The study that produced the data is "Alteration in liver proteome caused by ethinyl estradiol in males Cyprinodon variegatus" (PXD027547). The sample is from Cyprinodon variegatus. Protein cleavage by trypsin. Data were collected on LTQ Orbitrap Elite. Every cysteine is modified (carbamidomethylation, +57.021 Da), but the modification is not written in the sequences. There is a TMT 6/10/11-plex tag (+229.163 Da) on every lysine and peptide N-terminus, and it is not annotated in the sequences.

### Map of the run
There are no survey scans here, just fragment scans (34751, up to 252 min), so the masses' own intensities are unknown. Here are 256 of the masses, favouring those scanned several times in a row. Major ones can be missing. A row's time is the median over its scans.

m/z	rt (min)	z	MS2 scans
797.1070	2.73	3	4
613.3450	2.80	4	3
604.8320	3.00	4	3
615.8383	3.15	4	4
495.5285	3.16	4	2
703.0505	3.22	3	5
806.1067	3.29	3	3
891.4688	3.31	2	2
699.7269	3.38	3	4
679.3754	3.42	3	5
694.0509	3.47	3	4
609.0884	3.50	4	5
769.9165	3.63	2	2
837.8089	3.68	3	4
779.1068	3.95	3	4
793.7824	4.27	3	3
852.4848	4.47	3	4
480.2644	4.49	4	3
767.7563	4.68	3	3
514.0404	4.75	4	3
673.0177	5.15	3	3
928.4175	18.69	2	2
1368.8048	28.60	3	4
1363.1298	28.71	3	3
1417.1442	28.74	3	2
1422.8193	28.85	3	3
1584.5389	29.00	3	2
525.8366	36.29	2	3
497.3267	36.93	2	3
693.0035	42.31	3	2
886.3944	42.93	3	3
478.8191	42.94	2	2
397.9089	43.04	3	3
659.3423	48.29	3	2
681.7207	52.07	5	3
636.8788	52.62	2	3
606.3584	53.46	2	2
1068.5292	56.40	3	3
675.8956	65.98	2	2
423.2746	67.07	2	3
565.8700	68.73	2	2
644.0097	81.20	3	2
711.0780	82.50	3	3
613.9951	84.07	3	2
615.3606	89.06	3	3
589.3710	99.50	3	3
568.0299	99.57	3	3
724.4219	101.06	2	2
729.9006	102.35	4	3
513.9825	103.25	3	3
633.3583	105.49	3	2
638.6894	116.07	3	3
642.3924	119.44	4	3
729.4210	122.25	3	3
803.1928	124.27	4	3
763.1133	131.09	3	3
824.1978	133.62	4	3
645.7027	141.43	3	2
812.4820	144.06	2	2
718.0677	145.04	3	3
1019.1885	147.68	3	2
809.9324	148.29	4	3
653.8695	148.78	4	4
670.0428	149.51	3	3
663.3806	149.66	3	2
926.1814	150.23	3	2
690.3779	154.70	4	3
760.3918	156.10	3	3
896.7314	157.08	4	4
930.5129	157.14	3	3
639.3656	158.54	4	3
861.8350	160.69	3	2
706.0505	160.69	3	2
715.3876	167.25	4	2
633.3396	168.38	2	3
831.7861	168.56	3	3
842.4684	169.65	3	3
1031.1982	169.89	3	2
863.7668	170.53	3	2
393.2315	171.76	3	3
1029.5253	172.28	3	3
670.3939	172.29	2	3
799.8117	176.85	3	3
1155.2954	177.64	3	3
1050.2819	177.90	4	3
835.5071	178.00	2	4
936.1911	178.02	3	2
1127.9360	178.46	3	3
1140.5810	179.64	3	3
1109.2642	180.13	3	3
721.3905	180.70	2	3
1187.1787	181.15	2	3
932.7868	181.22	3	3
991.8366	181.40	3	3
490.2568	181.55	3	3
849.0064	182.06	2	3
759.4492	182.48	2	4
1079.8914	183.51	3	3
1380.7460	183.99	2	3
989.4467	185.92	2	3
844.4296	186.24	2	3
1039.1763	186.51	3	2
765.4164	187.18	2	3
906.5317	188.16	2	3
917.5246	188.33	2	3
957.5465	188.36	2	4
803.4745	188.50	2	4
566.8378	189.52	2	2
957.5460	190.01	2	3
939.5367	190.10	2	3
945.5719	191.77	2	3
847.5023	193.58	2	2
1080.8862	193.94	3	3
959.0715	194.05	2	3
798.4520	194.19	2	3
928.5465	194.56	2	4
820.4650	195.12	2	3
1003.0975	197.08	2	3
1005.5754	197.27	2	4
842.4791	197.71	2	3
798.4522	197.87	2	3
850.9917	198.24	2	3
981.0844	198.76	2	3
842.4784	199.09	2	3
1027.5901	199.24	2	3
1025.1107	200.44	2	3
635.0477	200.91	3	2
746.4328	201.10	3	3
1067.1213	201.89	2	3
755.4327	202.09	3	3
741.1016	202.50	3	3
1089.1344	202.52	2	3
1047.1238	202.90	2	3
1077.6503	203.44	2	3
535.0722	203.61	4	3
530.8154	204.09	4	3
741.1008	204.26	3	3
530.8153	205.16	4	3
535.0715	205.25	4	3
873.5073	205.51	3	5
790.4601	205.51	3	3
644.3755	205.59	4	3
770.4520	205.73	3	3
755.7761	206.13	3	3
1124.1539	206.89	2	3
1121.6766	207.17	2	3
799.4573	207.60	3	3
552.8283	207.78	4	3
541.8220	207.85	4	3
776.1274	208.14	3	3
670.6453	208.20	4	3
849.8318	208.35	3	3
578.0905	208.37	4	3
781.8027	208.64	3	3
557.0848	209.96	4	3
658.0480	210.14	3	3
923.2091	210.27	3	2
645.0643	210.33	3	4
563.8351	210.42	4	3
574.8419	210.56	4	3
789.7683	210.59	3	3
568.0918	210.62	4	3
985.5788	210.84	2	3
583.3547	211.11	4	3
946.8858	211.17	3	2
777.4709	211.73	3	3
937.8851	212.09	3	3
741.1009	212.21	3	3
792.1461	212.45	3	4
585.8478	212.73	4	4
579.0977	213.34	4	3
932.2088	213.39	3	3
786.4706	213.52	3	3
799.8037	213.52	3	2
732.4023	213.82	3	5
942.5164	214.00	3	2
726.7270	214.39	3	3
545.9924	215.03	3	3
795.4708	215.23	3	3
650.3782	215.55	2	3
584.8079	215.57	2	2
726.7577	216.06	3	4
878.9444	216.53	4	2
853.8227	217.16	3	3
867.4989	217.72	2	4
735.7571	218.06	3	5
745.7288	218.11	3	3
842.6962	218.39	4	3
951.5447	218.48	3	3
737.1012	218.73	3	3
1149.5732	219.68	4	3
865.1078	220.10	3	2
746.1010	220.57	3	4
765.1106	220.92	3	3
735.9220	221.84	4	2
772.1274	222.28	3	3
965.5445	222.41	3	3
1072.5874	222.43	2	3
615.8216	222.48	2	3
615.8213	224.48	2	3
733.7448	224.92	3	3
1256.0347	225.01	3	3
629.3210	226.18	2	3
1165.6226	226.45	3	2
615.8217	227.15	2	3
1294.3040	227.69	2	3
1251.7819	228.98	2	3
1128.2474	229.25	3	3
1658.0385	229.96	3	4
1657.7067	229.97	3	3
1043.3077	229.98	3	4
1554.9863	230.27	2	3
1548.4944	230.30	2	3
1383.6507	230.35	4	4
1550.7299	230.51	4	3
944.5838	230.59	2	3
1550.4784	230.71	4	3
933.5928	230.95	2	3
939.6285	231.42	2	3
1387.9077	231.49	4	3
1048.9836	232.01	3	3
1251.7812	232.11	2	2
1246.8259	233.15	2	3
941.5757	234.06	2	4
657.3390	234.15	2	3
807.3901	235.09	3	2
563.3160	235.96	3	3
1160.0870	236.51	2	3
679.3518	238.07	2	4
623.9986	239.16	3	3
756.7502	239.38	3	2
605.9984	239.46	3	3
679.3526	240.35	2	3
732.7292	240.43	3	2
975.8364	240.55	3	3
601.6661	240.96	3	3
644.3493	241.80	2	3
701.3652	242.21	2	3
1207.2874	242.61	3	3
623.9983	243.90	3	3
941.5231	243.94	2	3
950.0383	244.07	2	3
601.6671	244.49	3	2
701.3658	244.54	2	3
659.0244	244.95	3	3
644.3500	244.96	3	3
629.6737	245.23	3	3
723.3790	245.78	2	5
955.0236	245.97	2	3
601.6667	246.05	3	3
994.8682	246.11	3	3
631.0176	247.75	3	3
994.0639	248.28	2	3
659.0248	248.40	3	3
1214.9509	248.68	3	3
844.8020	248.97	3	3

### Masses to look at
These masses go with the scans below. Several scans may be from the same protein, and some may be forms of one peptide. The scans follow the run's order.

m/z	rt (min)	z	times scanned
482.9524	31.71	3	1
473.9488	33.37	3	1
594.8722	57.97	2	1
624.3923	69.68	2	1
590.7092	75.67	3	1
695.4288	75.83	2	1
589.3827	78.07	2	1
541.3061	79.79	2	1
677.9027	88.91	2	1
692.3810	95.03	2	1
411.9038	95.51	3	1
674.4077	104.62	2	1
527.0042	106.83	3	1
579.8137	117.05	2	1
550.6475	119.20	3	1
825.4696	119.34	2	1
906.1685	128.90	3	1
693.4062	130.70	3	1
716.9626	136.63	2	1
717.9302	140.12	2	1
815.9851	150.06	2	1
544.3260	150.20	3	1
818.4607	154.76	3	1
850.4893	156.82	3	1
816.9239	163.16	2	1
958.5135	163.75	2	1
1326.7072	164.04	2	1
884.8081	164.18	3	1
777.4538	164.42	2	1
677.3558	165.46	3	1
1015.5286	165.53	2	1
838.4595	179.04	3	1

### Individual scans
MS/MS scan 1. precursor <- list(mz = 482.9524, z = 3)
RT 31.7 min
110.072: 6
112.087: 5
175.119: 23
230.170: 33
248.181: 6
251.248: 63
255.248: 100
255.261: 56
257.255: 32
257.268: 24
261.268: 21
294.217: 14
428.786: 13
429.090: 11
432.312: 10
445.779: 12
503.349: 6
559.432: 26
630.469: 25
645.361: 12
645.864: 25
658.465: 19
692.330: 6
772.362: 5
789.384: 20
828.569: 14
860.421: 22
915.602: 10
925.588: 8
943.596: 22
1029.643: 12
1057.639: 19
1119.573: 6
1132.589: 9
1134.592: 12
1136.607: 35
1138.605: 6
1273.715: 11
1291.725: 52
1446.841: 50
Best match: KAPTSNSQR
Match probability: 0.99
Other possibilities: none
Protein: 116 kDa U5 small nuclear ribonucleoprotein component (A0A3Q2CWU7)
What each peak is: 175.119: y1; 692.330: y6; 789.384: y7; 860.421: y8; 294.217: b1²⁺; 658.465: b2; 428.786: b4²⁺; 943.596: b5; 1057.639: b6; 772.362: y7-NH3; 925.588: b5-H2O; 559.432: a1; 630.469: a2; 915.602: a5; 1029.643: a6; 1446.841: p; 112.087: imm. R-NH3; 230.170: whole tag

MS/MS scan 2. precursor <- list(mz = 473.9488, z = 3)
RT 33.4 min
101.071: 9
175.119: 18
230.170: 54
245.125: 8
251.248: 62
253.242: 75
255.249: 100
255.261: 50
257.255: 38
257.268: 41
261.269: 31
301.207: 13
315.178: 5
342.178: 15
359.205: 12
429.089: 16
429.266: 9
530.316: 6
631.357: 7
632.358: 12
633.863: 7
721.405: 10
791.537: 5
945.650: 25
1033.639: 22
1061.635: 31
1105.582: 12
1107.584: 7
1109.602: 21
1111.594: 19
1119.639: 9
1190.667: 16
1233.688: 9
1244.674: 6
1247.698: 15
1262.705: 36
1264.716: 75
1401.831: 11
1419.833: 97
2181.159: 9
Best match: AQTSSKPSR
Match probability: 0.90
Other possibilities: none
Protein: MICOS complex subunit mic25a-like (A0A3Q2CT32)
What each peak is: 175.119: y1; 359.205: y3; 1119.639: y8; 301.207: b1; 429.266: b2; 530.316: b3; 1061.635: b6; 245.125: y2-NH3; 342.178: y3-NH3; 1033.639: a6; 1419.833: p; 101.071: imm. Q; 230.170: whole tag

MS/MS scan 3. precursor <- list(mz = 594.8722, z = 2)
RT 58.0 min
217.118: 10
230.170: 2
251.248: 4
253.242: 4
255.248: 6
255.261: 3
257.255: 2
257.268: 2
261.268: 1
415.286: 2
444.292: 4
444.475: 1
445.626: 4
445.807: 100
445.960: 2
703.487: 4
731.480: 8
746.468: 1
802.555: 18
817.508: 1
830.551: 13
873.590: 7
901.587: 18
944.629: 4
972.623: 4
Best match: KGSVAAPT
Match probability: 0.98
Other possibilities: none
Protein: Transmembrane p24 trafficking protein 3 (A0A3Q2D446)
What each peak is: 217.118: y2; 731.480: b3; 830.551: b4; 901.587: b5; 972.623: b6; 703.487: a3; 802.555: a4; 873.590: a5; 944.629: a6; 230.170: whole tag

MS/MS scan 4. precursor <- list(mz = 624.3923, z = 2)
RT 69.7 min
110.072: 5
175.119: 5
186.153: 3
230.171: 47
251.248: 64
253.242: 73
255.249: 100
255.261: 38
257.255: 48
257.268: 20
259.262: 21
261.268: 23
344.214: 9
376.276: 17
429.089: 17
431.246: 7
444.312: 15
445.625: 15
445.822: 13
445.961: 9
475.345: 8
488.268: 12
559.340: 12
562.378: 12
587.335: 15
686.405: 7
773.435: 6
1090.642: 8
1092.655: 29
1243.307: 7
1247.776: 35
Best match: NSGVVSVK
Match probability: 0.90
Other possibilities: none
Protein: Copine-3 (A0A3Q2CA92)
What each peak is: 376.276: y1; 475.345: y2; 562.378: y3; 344.214: b1; 431.246: b2; 488.268: b3; 587.335: b4; 686.405: b5; 773.435: b6; 559.340: a4; 1247.776: p; 230.171: whole tag

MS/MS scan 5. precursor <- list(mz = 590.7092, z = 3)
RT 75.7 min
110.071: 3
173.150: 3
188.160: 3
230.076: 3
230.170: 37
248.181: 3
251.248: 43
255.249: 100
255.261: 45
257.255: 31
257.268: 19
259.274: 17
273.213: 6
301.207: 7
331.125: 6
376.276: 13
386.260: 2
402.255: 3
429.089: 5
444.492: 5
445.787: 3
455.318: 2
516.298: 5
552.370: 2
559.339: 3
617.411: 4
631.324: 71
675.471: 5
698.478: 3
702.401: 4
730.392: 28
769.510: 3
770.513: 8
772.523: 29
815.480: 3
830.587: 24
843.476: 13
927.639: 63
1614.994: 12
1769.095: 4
Best match: ATNDVIPPKK
Match probability: 0.99
Other possibilities: none
Protein: ATP-citrate synthase (A0A3Q2CBX8)
What each peak is: 376.276: y1; 830.587: y3; 927.639: y4; 301.207: b1; 402.255: b2; 516.298: b3; 631.324: b4; 730.392: b5; 843.476: b6; 273.213: a1; 702.401: a5; 815.480: a6; 331.125: int(TND); 552.370: int(PPK); 230.170: whole tag

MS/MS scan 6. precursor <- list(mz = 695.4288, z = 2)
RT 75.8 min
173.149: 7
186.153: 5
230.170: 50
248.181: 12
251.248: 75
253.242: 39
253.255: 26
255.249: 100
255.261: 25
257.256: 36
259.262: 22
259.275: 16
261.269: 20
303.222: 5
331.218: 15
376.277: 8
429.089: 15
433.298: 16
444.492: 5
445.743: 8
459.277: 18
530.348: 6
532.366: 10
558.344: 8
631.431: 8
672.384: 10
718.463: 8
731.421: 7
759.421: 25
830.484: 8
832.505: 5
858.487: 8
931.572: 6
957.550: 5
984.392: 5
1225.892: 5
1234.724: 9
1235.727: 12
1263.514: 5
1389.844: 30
Best match: TQVNSVVGK
Match probability: 0.99
Other possibilities: none
Protein: Reticulon (A0A3Q2DVC4)
What each peak is: 376.277: y1; 433.298: y2; 532.366: y3; 631.431: y4; 718.463: y5; 832.505: y6; 931.572: y7; 331.218: b1; 459.277: b2; 558.344: b3; 672.384: b4; 759.421: b5; 858.487: b6; 957.550: b7; 303.222: a1; 530.348: a3; 731.421: a5; 1389.844: p; 230.170: whole tag

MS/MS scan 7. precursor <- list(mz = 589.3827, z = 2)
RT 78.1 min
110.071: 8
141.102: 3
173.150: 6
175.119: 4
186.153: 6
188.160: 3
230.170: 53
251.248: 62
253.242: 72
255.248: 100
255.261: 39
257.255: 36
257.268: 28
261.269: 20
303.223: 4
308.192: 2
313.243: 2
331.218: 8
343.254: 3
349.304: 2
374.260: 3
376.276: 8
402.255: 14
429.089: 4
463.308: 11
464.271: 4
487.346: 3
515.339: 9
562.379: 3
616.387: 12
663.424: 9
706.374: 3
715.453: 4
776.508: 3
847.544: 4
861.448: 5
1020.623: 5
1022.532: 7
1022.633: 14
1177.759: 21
Best match: TAITVSK
Match probability: 0.99
Other possibilities: none
Protein: PDZ and LIM domain protein 2 (A0A3Q2EGC1)
What each peak is: 376.276: y1; 463.308: y2; 562.379: y3; 663.424: y4; 776.508: y5; 847.544: y6; 331.218: b1; 402.255: b2; 515.339: b3; 616.387: b4; 715.453: b5; 303.223: a1; 374.260: a2; 487.346: a3; 1177.759: p; 230.170: whole tag

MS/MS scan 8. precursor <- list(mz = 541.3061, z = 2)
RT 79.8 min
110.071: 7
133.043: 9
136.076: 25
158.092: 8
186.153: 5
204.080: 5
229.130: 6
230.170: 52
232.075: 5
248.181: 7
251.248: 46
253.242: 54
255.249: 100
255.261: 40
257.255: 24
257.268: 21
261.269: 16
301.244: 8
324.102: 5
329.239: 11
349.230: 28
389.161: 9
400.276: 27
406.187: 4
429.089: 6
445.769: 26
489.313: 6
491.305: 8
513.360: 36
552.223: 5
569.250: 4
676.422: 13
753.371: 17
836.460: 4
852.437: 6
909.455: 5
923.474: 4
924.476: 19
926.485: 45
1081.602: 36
Best match: VALYCAR
Match probability: 0.98
Other possibilities: none
Protein: Acetoacetyl-CoA synthetase (A0A3Q2CVV0)
What each peak is: 406.187: y3; 569.250: y4; 753.371: y6; 329.239: b1; 400.276: b2; 513.360: b3; 676.422: b4; 836.460: b5; 158.092: y1-NH3; 229.130: y2-NH3; 389.161: y3-NH3; 552.223: y4-NH3; 301.244: a1; 1081.602: p; 133.043: imm. C(cam); 136.076: imm. Y; 230.170: whole tag

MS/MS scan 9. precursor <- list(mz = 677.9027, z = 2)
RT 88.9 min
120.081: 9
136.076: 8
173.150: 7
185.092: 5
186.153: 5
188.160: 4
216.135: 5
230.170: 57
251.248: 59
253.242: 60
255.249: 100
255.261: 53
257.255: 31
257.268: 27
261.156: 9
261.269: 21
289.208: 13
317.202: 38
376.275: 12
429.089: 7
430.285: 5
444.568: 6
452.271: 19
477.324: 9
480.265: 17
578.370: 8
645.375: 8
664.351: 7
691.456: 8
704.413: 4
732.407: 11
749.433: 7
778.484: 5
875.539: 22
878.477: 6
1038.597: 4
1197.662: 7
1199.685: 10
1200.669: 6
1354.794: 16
Best match: SYPSLTTK
Match probability: 0.99
Other possibilities: none
Protein: 116 kDa U5 small nuclear ribonucleoprotein component (A0A3Q2CWU7)
What each peak is: 376.275: y1; 477.324: y2; 578.370: y3; 691.456: y4; 778.484: y5; 875.539: y6; 1038.597: y7; 317.202: b1; 480.265: b2; 664.351: b4; 878.477: b6; 289.208: a1; 452.271: a2; 1354.794: p; 136.076: imm. Y; 230.170: whole tag

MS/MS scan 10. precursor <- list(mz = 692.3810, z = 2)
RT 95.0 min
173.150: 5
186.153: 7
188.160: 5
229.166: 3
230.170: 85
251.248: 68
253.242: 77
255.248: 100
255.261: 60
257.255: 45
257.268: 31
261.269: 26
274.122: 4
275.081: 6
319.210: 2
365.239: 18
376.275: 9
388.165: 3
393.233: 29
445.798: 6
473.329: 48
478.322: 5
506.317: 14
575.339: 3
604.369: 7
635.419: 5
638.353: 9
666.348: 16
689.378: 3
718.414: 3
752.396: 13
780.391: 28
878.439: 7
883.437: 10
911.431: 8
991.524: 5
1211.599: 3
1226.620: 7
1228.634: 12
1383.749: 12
Best match: YLCNMPK
Match probability: 0.99
Other possibilities: none
Protein: Long-chain-fatty-acid--CoA ligase (A0A3Q2E8G2)
What each peak is: 376.275: y1; 473.329: y2; 604.369: y3; 718.414: y4; 878.439: y5; 991.524: y6; 393.233: b1; 506.317: b2; 666.348: b3; 780.391: b4; 911.431: b5; 365.239: a1; 478.322: a2; 638.353: a3; 752.396: a4; 883.437: a5; 1383.749: p; 388.165: int(LCN); 230.170: whole tag

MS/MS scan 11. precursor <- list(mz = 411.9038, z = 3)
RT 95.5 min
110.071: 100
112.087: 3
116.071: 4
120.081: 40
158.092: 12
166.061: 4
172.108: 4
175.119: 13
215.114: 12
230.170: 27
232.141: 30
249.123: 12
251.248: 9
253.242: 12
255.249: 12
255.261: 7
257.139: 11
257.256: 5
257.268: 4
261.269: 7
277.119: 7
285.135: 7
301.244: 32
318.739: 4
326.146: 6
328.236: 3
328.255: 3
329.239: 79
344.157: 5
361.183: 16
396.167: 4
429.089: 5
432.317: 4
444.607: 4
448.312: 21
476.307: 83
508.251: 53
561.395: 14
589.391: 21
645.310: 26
Best match: VFIHFEGR
Match probability: 0.99
Other possibilities: none
Protein: Long-chain-fatty-acid--CoA ligase (A0A3Q2E8G2)
What each peak is: 175.119: y1; 232.141: y2; 361.183: y3; 508.251: y4; 645.310: y5; 329.239: b1; 476.307: b2; 589.391: b3; 158.092: y1-NH3; 215.114: y2-NH3; 344.157: y3-NH3; 301.244: a1; 448.312: a2; 561.395: a3; 249.123: int(FE-CO); 257.139: int(HF-CO); 277.119: int(FE); 285.135: int(HF); 110.071: imm. H; 112.087: imm. R-NH3; 120.081: imm. F; 230.170: whole tag

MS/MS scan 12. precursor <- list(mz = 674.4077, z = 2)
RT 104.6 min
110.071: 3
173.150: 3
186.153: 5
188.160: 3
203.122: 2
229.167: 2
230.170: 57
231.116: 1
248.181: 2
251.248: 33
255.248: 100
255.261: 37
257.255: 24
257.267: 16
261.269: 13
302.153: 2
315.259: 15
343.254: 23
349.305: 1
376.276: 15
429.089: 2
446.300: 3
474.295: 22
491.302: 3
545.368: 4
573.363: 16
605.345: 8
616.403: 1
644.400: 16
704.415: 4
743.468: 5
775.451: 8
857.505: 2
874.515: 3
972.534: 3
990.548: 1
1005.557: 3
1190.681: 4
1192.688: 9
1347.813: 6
Best match: LMVAVNDK
Match probability: 0.99
Other possibilities: none
Protein: ATP-citrate synthase (A0A3Q2CBX8)
What each peak is: 376.276: y1; 491.302: y2; 605.345: y3; 704.415: y4; 775.451: y5; 874.515: y6; 1005.557: y7; 343.254: b1; 474.295: b2; 573.363: b3; 644.400: b4; 743.468: b5; 857.505: b6; 972.534: b7; 315.259: a1; 446.300: a2; 545.368: a3; 616.403: a4; 1347.813: p; 302.153: int(MVA); 230.170: whole tag

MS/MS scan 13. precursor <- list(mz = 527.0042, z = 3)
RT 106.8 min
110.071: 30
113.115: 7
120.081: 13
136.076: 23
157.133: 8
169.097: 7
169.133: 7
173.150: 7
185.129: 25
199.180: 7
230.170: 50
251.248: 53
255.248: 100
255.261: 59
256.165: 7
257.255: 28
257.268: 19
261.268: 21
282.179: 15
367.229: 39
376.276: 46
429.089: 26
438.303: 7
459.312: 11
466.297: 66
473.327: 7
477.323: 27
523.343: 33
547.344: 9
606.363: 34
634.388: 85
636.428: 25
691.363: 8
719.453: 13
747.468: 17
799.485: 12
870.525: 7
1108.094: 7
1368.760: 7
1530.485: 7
Best match: HVPALLLETK
Match probability: 0.99
Other possibilities: none
Protein: Acetoacetyl-CoA synthetase (A0A3Q2CVV0)
What each peak is: 376.276: y1; 477.323: y2; 606.363: y3; 719.453: y4; 367.229: b1; 466.297: b2; 282.179: b3²⁺; 634.388: b4; 747.468: b5; 459.312: y2-H2O; 438.303: a2; 110.071: imm. H; 230.170: whole tag

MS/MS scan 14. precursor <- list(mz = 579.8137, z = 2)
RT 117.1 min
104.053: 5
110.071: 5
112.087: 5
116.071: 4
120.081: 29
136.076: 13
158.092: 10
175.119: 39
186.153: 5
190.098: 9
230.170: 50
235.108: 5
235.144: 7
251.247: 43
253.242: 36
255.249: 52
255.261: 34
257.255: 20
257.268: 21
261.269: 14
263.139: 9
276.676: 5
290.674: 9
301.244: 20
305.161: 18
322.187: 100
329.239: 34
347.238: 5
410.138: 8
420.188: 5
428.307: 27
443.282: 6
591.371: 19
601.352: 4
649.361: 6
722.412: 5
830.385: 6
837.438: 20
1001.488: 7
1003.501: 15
Best match: VVYMDFR
Match probability: 0.99
Other possibilities: none
Protein: Transmembrane p24 trafficking protein 3 (A0A3Q2D446)
What each peak is: 175.119: y1; 322.187: y2; 830.385: y6; 329.239: b1; 428.307: b2; 591.371: b3; 722.412: b4; 837.438: b5; 158.092: y1-NH3; 305.161: y2-NH3; 420.188: y3-NH3; 301.244: a1; 235.144: int(VY-CO); 263.139: int(VY); 410.138: int(YMD); 104.053: imm. M; 112.087: imm. R-NH3; 120.081: imm. F; 136.076: imm. Y; 230.170: whole tag

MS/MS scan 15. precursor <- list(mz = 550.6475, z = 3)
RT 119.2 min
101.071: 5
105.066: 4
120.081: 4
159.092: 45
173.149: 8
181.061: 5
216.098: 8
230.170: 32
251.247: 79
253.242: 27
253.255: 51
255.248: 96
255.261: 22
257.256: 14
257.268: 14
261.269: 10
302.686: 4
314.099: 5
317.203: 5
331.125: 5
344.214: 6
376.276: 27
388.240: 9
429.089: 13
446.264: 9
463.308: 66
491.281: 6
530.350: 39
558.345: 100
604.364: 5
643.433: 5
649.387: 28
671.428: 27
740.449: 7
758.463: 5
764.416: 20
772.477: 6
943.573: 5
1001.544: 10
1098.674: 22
Best match: SAGLLSQDWSK
Match probability: 0.99
Other possibilities: none
Protein: Somatostatin-2 (A0A3Q2C7A0)
What each peak is: 376.276: y1; 463.308: y2; 649.387: y3; 764.416: y4; 317.203: b1; 388.240: b2; 558.345: b4; 671.428: b5; 758.463: b6; 1001.544: b8; 740.449: b6-H2O; 530.350: a4; 643.433: a5; 216.098: int(SQ); 331.125: int(SQD); 101.071: imm. Q; 159.092: imm. W; 230.170: whole tag

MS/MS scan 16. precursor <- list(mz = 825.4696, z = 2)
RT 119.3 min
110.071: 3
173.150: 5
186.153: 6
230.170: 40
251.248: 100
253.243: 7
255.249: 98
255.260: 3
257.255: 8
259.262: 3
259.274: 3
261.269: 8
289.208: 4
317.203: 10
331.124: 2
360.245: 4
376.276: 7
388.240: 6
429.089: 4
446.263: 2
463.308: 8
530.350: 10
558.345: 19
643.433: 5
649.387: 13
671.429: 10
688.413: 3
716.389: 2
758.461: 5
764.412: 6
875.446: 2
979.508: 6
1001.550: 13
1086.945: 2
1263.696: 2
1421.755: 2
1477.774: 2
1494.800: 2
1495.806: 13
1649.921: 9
Same neutral mass as scan 15, at another charge and at about the same time. Recurring here: that scan's b4, b5, b6, b8, y1, y2, y3 and y4.
Best match: SAGLLSQDWSK
Match probability: 0.99
Other possibilities: none
Protein: Somatostatin-2 (A0A3Q2C7A0)
What each peak is: 376.276: y1; 463.308: y2; 649.387: y3; 764.412: y4; 979.508: y6; 317.203: b1; 388.240: b2; 558.345: b4; 671.429: b5; 758.461: b6; 1001.550: b8; 875.446: y5-NH3; 289.208: a1; 360.245: a2; 530.350: a4; 643.433: a5; 1649.921: p; 331.124: int(SQD); 230.170: whole tag

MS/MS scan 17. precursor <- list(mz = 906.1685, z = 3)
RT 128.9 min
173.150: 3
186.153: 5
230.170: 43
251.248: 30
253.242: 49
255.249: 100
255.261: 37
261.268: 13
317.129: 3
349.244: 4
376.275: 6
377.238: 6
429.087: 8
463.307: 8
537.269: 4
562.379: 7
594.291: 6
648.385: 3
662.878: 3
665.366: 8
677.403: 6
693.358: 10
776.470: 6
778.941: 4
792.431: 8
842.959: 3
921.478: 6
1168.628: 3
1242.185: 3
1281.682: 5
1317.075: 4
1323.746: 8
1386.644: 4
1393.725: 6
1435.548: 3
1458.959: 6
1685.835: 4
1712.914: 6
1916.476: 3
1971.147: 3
Best match: FCGVVSSKPYEEVVDVSK
Match probability: 0.99
Other possibilities: none
Protein: Acetoacetyl-CoA synthetase (A0A3Q2CVV0)
What each peak is: 376.275: y1; 463.307: y2; 562.379: y3; 677.403: y4; 776.470: y5; 377.238: b1; 537.269: b2; 594.291: b3; 693.358: b4; 792.431: b5; 1323.746: b8; 1712.914: b11; 921.478: b12²⁺; 349.244: a1; 665.366: a4; 317.129: int(CGV); 230.170: whole tag

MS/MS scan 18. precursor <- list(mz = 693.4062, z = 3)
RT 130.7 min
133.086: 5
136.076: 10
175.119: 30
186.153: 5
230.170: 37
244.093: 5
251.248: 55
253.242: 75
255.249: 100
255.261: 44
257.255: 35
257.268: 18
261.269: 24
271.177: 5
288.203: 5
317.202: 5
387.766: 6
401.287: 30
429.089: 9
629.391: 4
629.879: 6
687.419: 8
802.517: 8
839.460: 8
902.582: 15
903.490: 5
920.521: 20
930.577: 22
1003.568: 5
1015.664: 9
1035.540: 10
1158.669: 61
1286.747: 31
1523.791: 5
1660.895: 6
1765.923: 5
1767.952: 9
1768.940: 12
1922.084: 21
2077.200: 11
Best match: NKTQIDQYIDLIR
Match probability: 0.99
Other possibilities: none
Protein: a variant or close relative of Reticulon (A0A3Q2DVC4)
What each peak is: 175.119: y1; 288.203: y2; 401.287: y3; 629.391: y5; 920.521: y7; 1035.540: y8; 802.517: b3; 930.577: b4; 1286.747: b7; 839.460: b10²⁺; 271.177: y2-NH3; 903.490: y7-NH3; 1660.895: b10-NH3; 902.582: a4; 136.076: imm. Y; 230.170: whole tag

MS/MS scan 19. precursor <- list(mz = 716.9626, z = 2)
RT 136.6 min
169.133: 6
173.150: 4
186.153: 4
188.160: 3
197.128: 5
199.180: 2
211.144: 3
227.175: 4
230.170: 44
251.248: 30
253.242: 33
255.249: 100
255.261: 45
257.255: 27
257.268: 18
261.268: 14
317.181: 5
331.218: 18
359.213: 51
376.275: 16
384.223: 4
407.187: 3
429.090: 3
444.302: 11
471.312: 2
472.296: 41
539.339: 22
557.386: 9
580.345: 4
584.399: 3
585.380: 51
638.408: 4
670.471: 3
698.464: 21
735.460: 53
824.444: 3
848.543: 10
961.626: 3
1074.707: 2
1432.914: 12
Best match: EILLPVYK
Match probability: 0.99
Other possibilities: none
Protein: ATP-citrate synthase (A0A3Q2CBX8)
What each peak is: 376.275: y1; 539.339: y2; 638.408: y3; 735.460: y4; 848.543: y5; 961.626: y6; 1074.707: y7; 359.213: b1; 472.296: b2; 585.380: b3; 698.464: b4; 331.218: a1; 444.302: a2; 557.386: a3; 670.471: a4; 1432.914: p; 169.133: int(PV-CO); 197.128: int(PV); 199.180: int(IL-CO); 211.144: int(LP); 227.175: int(IL); 230.170: whole tag

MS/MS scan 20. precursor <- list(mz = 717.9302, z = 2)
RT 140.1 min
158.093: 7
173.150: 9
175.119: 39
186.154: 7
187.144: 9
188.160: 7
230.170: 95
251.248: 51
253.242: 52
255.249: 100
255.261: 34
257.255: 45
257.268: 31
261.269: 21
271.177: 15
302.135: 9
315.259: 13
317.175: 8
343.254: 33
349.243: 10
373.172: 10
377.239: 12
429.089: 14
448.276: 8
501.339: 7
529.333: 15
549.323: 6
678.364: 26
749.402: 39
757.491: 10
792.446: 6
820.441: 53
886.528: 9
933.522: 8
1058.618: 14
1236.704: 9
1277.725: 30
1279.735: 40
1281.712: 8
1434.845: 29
Best match: FATEAAITILR
Match probability: 0.99
Other possibilities: none
Protein: T-complex protein 1 subunit alpha (A0A3Q2FD16)
What each peak is: 175.119: y1; 757.491: y7; 886.528: y8; 1058.618: y10; 377.239: b1; 448.276: b2; 549.323: b3; 678.364: b4; 749.402: b5; 820.441: b6; 933.522: b7; 158.093: y1-NH3; 271.177: y2-NH3; 349.243: a1; 792.446: a6; 1434.845: p; 302.135: int(ATE); 373.172: int(ATEA); 230.170: whole tag

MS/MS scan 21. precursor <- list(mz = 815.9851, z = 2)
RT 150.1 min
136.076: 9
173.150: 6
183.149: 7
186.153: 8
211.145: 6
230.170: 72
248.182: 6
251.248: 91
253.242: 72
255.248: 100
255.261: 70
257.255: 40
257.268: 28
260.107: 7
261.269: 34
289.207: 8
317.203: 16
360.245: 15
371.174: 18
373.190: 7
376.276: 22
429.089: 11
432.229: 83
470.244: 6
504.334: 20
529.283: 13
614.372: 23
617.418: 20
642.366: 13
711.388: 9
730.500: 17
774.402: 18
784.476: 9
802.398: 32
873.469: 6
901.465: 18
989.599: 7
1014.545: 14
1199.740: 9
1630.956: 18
Best match: SDPLCVLLQK
Match probability: 0.99
Other possibilities: none
Protein: Copine-3 (A0A3Q2CA92)
What each peak is: 376.276: y1; 504.334: y2; 617.418: y3; 730.500: y4; 989.599: y6; 1199.740: y8; 317.203: b1; 432.229: b2; 529.283: b3; 642.366: b4; 802.398: b5; 901.465: b6; 1014.545: b7; 289.207: a1; 614.372: a4; 774.402: a5; 873.469: a6; 1630.956: p; 371.174: int(PLC); 373.190: int(LCV); 470.244: int(PLCV); 230.170: whole tag

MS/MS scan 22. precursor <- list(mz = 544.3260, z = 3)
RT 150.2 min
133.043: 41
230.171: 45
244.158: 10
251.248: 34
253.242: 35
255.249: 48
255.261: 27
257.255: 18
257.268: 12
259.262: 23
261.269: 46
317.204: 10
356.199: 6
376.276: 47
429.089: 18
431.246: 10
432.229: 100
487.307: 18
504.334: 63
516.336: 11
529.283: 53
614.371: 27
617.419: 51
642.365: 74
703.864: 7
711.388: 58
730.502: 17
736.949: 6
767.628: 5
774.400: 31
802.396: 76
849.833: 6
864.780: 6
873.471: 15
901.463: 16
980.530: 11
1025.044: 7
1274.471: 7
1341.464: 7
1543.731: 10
Same neutral mass as scan 21, at another charge and at about the same time. Recurring here: scan 21's b3, b4, b5, b6, y1, y2, y3 and y4.
Best match: SDPLCVLLQK
Match probability: 0.99
Other possibilities: none
Protein: Copine-3 (A0A3Q2CA92)
What each peak is: 376.276: y1; 504.334: y2; 617.419: y3; 730.502: y4; 317.204: b1; 432.229: b2; 529.283: b3; 642.365: b4; 802.396: b5; 901.463: b6; 487.307: y2-NH3; 244.158: y2-NH3²⁺; 614.371: a4; 774.400: a5; 873.471: a6; 133.043: imm. C(cam); 230.171: whole tag

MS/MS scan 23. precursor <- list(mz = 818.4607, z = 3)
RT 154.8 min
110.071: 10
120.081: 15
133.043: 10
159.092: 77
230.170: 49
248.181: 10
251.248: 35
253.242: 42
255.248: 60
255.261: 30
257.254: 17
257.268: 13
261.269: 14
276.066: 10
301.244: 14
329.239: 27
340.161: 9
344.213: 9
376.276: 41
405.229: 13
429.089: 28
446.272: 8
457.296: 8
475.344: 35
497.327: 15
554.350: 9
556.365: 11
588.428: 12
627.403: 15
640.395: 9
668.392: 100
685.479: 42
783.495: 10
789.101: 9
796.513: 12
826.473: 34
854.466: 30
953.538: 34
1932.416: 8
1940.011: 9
Best match: VPAGNWVLIEGCDQPIVK
Match probability: 0.99
Other possibilities: none
Protein: 116 kDa U5 small nuclear ribonucleoprotein component (A0A3Q2CWU7)
What each peak is: 376.276: y1; 475.344: y2; 588.428: y3; 685.479: y4; 329.239: b1; 497.327: b3; 554.350: b4; 668.392: b5; 854.466: b6; 953.538: b7; 796.513: y5-NH3; 1940.011: y15-NH3; 301.244: a1; 640.395: a5; 826.473: a6; 276.066: int(CD); 340.161: int(PAGN); 133.043: imm. C(cam); 159.092: imm. W; 230.170: whole tag

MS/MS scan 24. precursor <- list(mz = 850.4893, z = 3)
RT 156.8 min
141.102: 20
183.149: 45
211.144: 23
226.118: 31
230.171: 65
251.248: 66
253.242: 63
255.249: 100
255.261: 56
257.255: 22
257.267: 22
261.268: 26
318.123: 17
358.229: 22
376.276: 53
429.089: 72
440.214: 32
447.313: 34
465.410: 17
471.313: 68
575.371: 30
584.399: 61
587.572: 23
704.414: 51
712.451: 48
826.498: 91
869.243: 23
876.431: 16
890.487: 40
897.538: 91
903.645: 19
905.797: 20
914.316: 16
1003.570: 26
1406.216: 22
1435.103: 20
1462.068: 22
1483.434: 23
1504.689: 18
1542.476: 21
Best match: QLLQNAPAGVDPIIWEQAK
Match probability: 0.99
Other possibilities: none
Protein: 54 kDa nucleoporin (A0A3Q2D3X8)
What each peak is: 376.276: y1; 447.313: y2; 575.371: y3; 704.414: y4; 890.487: y5; 1003.570: y6; 358.229: b1; 471.313: b2; 584.399: b3; 712.451: b4; 826.498: b5; 897.538: b6; 183.149: int(PI-CO); 211.144: int(PI); 226.118: int(PAG); 440.214: int(PAGVD); 230.171: whole tag

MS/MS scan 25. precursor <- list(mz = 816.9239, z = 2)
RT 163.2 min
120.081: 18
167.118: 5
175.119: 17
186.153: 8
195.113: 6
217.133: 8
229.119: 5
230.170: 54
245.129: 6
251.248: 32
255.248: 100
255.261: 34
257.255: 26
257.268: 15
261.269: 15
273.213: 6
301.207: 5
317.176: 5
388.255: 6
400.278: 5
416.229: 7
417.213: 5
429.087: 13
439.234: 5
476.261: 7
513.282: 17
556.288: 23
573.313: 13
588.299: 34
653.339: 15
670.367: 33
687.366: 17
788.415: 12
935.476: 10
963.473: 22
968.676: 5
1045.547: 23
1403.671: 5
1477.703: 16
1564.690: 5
Best match: WGDVEFPPPFGR
Match probability: 0.99
Other possibilities: none
Protein: ATP-citrate synthase (A0A3Q2CBX8)
What each peak is: 175.119: y1; 476.261: y4; 573.313: y5; 670.367: y6; 1045.547: y9; 588.299: b3; 687.366: b4; 963.473: b6; 556.288: y5-NH3; 653.339: y6-NH3; 388.255: a1; 935.476: a6; 439.234: int(FPPP); 120.081: imm. F; 230.170: whole tag

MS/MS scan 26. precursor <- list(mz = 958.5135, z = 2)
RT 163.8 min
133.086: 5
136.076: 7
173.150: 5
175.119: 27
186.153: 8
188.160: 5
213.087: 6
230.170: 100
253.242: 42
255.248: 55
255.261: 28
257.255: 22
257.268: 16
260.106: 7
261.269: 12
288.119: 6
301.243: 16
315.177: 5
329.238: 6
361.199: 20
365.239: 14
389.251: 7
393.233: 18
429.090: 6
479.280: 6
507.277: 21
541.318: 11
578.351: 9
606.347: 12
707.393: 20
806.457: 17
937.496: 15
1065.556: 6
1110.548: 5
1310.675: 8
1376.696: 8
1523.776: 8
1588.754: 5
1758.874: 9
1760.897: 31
Best match: YNVTVMQYIGETLR
Match probability: 0.99
Other possibilities: none
Protein: Long-chain-fatty-acid--CoA ligase (A0A3Q2E8G2)
What each peak is: 175.119: y1; 389.251: y3; 1110.548: y9; 1310.675: y11; 1523.776: y13; 393.233: b1; 507.277: b2; 606.347: b3; 707.393: b4; 806.457: b5; 937.496: b6; 1065.556: b7; 365.239: a1; 479.280: a2; 578.351: a3; 288.119: int(GET); 136.076: imm. Y; 230.170: whole tag

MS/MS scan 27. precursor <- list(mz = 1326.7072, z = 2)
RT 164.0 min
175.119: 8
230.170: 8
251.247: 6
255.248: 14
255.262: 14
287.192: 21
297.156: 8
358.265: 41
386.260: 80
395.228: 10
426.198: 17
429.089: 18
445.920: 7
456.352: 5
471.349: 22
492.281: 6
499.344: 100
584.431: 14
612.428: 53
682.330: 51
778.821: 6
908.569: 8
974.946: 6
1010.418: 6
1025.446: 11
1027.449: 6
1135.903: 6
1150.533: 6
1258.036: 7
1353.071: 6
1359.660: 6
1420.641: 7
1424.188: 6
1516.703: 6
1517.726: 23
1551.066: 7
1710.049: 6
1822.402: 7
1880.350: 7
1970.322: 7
Best match: GVIIPAQEVPPPTVPMDYSWAR
Match probability: 0.90
Other possibilities: none
Protein: ATP-citrate synthase (A0A3Q2CBX8)
What each peak is: 175.119: y1; 682.330: y5; 1025.446: y8; 287.192: b1; 386.260: b2; 499.344: b3; 612.428: b4; 908.569: b7; 358.265: a2; 471.349: a3; 584.431: a4; 297.156: int(PAQ); 395.228: int(PPTV); 426.198: int(PAQE); 492.281: int(PPPTV); 230.170: whole tag

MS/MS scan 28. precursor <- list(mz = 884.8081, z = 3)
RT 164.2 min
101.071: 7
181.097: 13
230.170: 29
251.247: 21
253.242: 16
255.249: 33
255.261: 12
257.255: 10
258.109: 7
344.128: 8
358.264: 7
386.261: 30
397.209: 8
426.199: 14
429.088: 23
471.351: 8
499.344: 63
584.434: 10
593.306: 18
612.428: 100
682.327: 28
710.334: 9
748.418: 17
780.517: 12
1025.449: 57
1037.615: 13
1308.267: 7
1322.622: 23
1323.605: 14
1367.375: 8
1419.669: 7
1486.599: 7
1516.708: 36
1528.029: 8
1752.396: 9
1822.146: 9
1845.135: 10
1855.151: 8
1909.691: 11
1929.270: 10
The same neutral mass as scan 27, in a different charge state and at about the same time. The peaks in common include that scan's b2, b3, b4, y5 and y8.
Best match: GVIIPAQEVPPPTVPMDYSWAR
Match probability: 0.90
Other possibilities: none
Protein: ATP-citrate synthase (A0A3Q2CBX8)
What each peak is: 682.327: y5; 1025.449: y8; 1322.622: y11; 1419.669: y12; 710.334: y12²⁺; 1516.708: y13; 386.261: b2; 499.344: b3; 612.428: b4; 780.517: b6; 1037.615: b8; 358.264: a2; 471.351: a3; 584.434: a4; 258.109: int(QE); 344.128: int(PMD); 426.199: int(PAQE); 101.071: imm. Q; 230.170: whole tag

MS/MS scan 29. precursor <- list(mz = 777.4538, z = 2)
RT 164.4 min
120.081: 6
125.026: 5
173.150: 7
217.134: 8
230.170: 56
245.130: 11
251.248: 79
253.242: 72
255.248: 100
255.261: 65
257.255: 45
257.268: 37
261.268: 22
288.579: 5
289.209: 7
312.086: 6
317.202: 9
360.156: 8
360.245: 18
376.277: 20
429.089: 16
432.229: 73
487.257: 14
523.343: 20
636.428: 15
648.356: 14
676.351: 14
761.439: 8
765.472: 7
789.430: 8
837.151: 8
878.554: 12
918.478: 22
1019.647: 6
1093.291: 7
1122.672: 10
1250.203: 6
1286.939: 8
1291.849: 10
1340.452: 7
Best match: SDPFLEIFK
Match probability: 0.99
Other possibilities: none
Protein: Copine-3 (A0A3Q2CA92)
What each peak is: 376.277: y1; 523.343: y2; 636.428: y3; 765.472: y4; 878.554: y5; 1122.672: y7; 317.202: b1; 432.229: b2; 676.351: b4; 789.430: b5; 918.478: b6; 289.209: a1; 648.356: a4; 761.439: a5; 360.156: int(DPF); 487.257: int(PFLE); 120.081: imm. F; 230.170: whole tag

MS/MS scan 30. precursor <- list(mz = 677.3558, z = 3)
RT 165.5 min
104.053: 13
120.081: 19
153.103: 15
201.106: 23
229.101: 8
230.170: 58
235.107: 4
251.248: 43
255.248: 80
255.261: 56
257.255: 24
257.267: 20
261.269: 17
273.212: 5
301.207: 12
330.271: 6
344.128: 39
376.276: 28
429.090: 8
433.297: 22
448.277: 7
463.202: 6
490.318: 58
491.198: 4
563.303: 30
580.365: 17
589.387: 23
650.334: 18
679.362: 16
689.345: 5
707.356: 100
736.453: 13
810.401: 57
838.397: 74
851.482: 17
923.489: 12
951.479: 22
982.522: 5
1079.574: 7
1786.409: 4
Best match: AFDSGMLPMDFVNK
Match probability: 0.99
Other possibilities: none
Protein: ATP-citrate synthase (A0A3Q2CBX8)
What each peak is: 376.276: y1; 490.318: y2; 589.387: y3; 736.453: y4; 851.482: y5; 982.522: y6; 1079.574: y7; 301.207: b1; 448.277: b2; 563.303: b3; 650.334: b4; 707.356: b5; 838.397: b6; 951.479: b7; 689.345: b5-H2O; 273.212: a1; 679.362: a5; 810.401: a6; 923.489: a7; 201.106: int(PM-CO); 229.101: int(PM); 344.128: int(PMD); 491.198: int(PMDF); 104.053: imm. M; 120.081: imm. F; 230.170: whole tag

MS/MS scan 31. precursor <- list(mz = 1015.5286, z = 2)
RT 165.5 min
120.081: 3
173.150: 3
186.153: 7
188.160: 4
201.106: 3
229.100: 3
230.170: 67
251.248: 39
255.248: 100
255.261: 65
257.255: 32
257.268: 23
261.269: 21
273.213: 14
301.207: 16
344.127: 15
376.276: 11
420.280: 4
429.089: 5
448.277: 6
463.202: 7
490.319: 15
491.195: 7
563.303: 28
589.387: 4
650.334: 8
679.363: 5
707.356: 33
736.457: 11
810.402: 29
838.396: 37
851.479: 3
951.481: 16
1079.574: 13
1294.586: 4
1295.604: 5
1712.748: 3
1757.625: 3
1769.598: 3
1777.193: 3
The same neutral mass as scan 30, at another charge and at about the same time. Shared peaks include that scan's b6, b7, y1, y2, y3, y4, y5 and y7.
Best match: AFDSGMLPMDFVNK
Match probability: 0.99
Other possibilities: none
Protein: ATP-citrate synthase (A0A3Q2CBX8)
What each peak is: 376.276: y1; 490.319: y2; 589.387: y3; 736.457: y4; 851.479: y5; 1079.574: y7; 301.207: b1; 448.277: b2; 563.303: b3; 650.334: b4; 707.356: b5; 838.396: b6; 951.481: b7; 273.213: a1; 420.280: a2; 679.363: a5; 810.402: a6; 344.127: int(PMD); 491.195: int(PMDF); 120.081: imm. F; 230.170: whole tag

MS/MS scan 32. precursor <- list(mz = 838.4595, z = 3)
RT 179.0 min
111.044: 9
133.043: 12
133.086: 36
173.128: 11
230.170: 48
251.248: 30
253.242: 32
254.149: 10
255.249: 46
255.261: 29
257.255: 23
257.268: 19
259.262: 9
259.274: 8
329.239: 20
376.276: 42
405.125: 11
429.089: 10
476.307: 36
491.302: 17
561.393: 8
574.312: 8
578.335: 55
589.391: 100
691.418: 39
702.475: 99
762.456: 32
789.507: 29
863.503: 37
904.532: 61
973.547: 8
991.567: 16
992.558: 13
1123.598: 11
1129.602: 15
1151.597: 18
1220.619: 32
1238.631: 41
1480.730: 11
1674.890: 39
Best match: VFLLSDSCSIEGITALSDK
Match probability: 0.99
Other possibilities: none
Protein: Long-chain-fatty-acid--CoA ligase (A0A3Q2E8G2)
What each peak is: 376.276: y1; 491.302: y2; 578.335: y3; 691.418: y4; 762.456: y5; 863.503: y6; 329.239: b1; 476.307: b2; 589.391: b3; 702.475: b4; 789.507: b5; 904.532: b6; 991.567: b7; 1151.597: b8; 1238.631: b9; 973.547: b7-H2O; 1220.619: b9-H2O; 561.393: a3; 1123.598: a8; 133.043: imm. C(cam); 230.170: whole tag

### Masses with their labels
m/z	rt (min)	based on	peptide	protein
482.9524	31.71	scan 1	KAPTSNSQR	116 kDa U5 small nuclear ribonucleoprotein component (A0A3Q2CWU7)
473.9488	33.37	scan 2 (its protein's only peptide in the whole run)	AQTSSKPSR	MICOS complex subunit mic25a-like (A0A3Q2CT32) (rests on one peptide)
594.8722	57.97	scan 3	KGSVAAPT	Transmembrane p24 trafficking protein 3 (A0A3Q2D446)
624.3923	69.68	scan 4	NSGVVSVK	Copine-3 (A0A3Q2CA92)
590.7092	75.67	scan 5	ATNDVIPPKK	ATP-citrate synthase (A0A3Q2CBX8)
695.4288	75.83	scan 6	TQVNSVVGK	Reticulon (A0A3Q2DVC4)
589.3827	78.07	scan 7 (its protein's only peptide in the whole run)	TAITVSK	PDZ and LIM domain protein 2 (A0A3Q2EGC1) (rests on one peptide)
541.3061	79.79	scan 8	VALYCAR	Acetoacetyl-CoA synthetase (A0A3Q2CVV0)
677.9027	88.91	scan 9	SYPSLTTK	116 kDa U5 small nuclear ribonucleoprotein component (A0A3Q2CWU7)
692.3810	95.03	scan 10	YLCNMPK	Long-chain-fatty-acid--CoA ligase (A0A3Q2E8G2)
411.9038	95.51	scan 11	VFIHFEGR	Long-chain-fatty-acid--CoA ligase (A0A3Q2E8G2)
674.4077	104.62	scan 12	LMVAVNDK	ATP-citrate synthase (A0A3Q2CBX8)
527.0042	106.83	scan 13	HVPALLLETK	Acetoacetyl-CoA synthetase (A0A3Q2CVV0)
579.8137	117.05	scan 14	VVYMDFR	Transmembrane p24 trafficking protein 3 (A0A3Q2D446)
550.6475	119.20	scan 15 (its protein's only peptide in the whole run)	SAGLLSQDWSK	Somatostatin-2 (A0A3Q2C7A0) (rests on one peptide)
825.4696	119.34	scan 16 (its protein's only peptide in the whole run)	SAGLLSQDWSK	Somatostatin-2 (A0A3Q2C7A0) (rests on one peptide)
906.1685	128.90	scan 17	FCGVVSSKPYEEVVDVSK	Acetoacetyl-CoA synthetase (A0A3Q2CVV0)
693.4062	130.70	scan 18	NKTQIDQYIDLIR	a variant or close relative of Reticulon (A0A3Q2DVC4)
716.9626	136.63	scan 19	EILLPVYK	ATP-citrate synthase (A0A3Q2CBX8)
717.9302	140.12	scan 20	FATEAAITILR	T-complex protein 1 subunit alpha (A0A3Q2FD16)
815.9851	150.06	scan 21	SDPLCVLLQK	Copine-3 (A0A3Q2CA92)
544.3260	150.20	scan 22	SDPLCVLLQK	Copine-3 (A0A3Q2CA92)
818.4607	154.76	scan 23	VPAGNWVLIEGCDQPIVK	116 kDa U5 small nuclear ribonucleoprotein component (A0A3Q2CWU7)
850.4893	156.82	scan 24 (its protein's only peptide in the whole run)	QLLQNAPAGVDPIIWEQAK	54 kDa nucleoporin (A0A3Q2D3X8) (rests on one peptide)
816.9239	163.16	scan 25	WGDVEFPPPFGR	ATP-citrate synthase (A0A3Q2CBX8)
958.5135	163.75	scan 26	YNVTVMQYIGETLR	Long-chain-fatty-acid--CoA ligase (A0A3Q2E8G2)
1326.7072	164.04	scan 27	GVIIPAQEVPPPTVPMDYSWAR	ATP-citrate synthase (A0A3Q2CBX8)
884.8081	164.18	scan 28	GVIIPAQEVPPPTVPMDYSWAR	ATP-citrate synthase (A0A3Q2CBX8)
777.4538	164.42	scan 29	SDPFLEIFK	Copine-3 (A0A3Q2CA92)
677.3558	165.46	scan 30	AFDSGMLPMDFVNK	ATP-citrate synthase (A0A3Q2CBX8)
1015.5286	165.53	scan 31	AFDSGMLPMDFVNK	ATP-citrate synthase (A0A3Q2CBX8)
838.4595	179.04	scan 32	VFLLSDSCSIEGITALSDK	Long-chain-fatty-acid--CoA ligase (A0A3Q2E8G2)

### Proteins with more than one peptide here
- Scans 1, 9 and 23: 3 peptides of 116 kDa U5 small nuclear ribonucleoprotein component (A0A3Q2CWU7). These scans cover residues 390-398, 575-592 and 644-651 of its 1003 residues.
- Scans 3 and 14: 2 peptides of Transmembrane p24 trafficking protein 3 (A0A3Q2D446). These scans cover residues 98-104 and 193-200 of its 200 residues.
- Scans 4, 21, 22 and 29: 3 peptides of Copine-3 (A0A3Q2CA92). These scans cover residues 26-35, 157-165 and 261-268 of its 563 residues.
- Scans 5, 12, 19, 25, 27, 28, 30 and 31: 6 peptides of ATP-citrate synthase (A0A3Q2CBX8). These scans cover residues 152-159, 233-244, 461-470, 548-555, 809-830 and 950-963 of its 1102 residues.
- Scans 6 and 18: 2 peptides of Reticulon (A0A3Q2DVC4) or of its close relatives.
- Scans 8, 13 and 17: 3 peptides of Acetoacetyl-CoA synthetase (A0A3Q2CVV0). These scans cover residues 71-88, 117-123 and 620-629 of its 677 residues.
- Scans 10, 11, 26 and 32: 4 peptides of Long-chain-fatty-acid--CoA ligase (A0A3Q2E8G2). These scans cover residues 93-100, 202-220 and 327-347 of its 402 residues.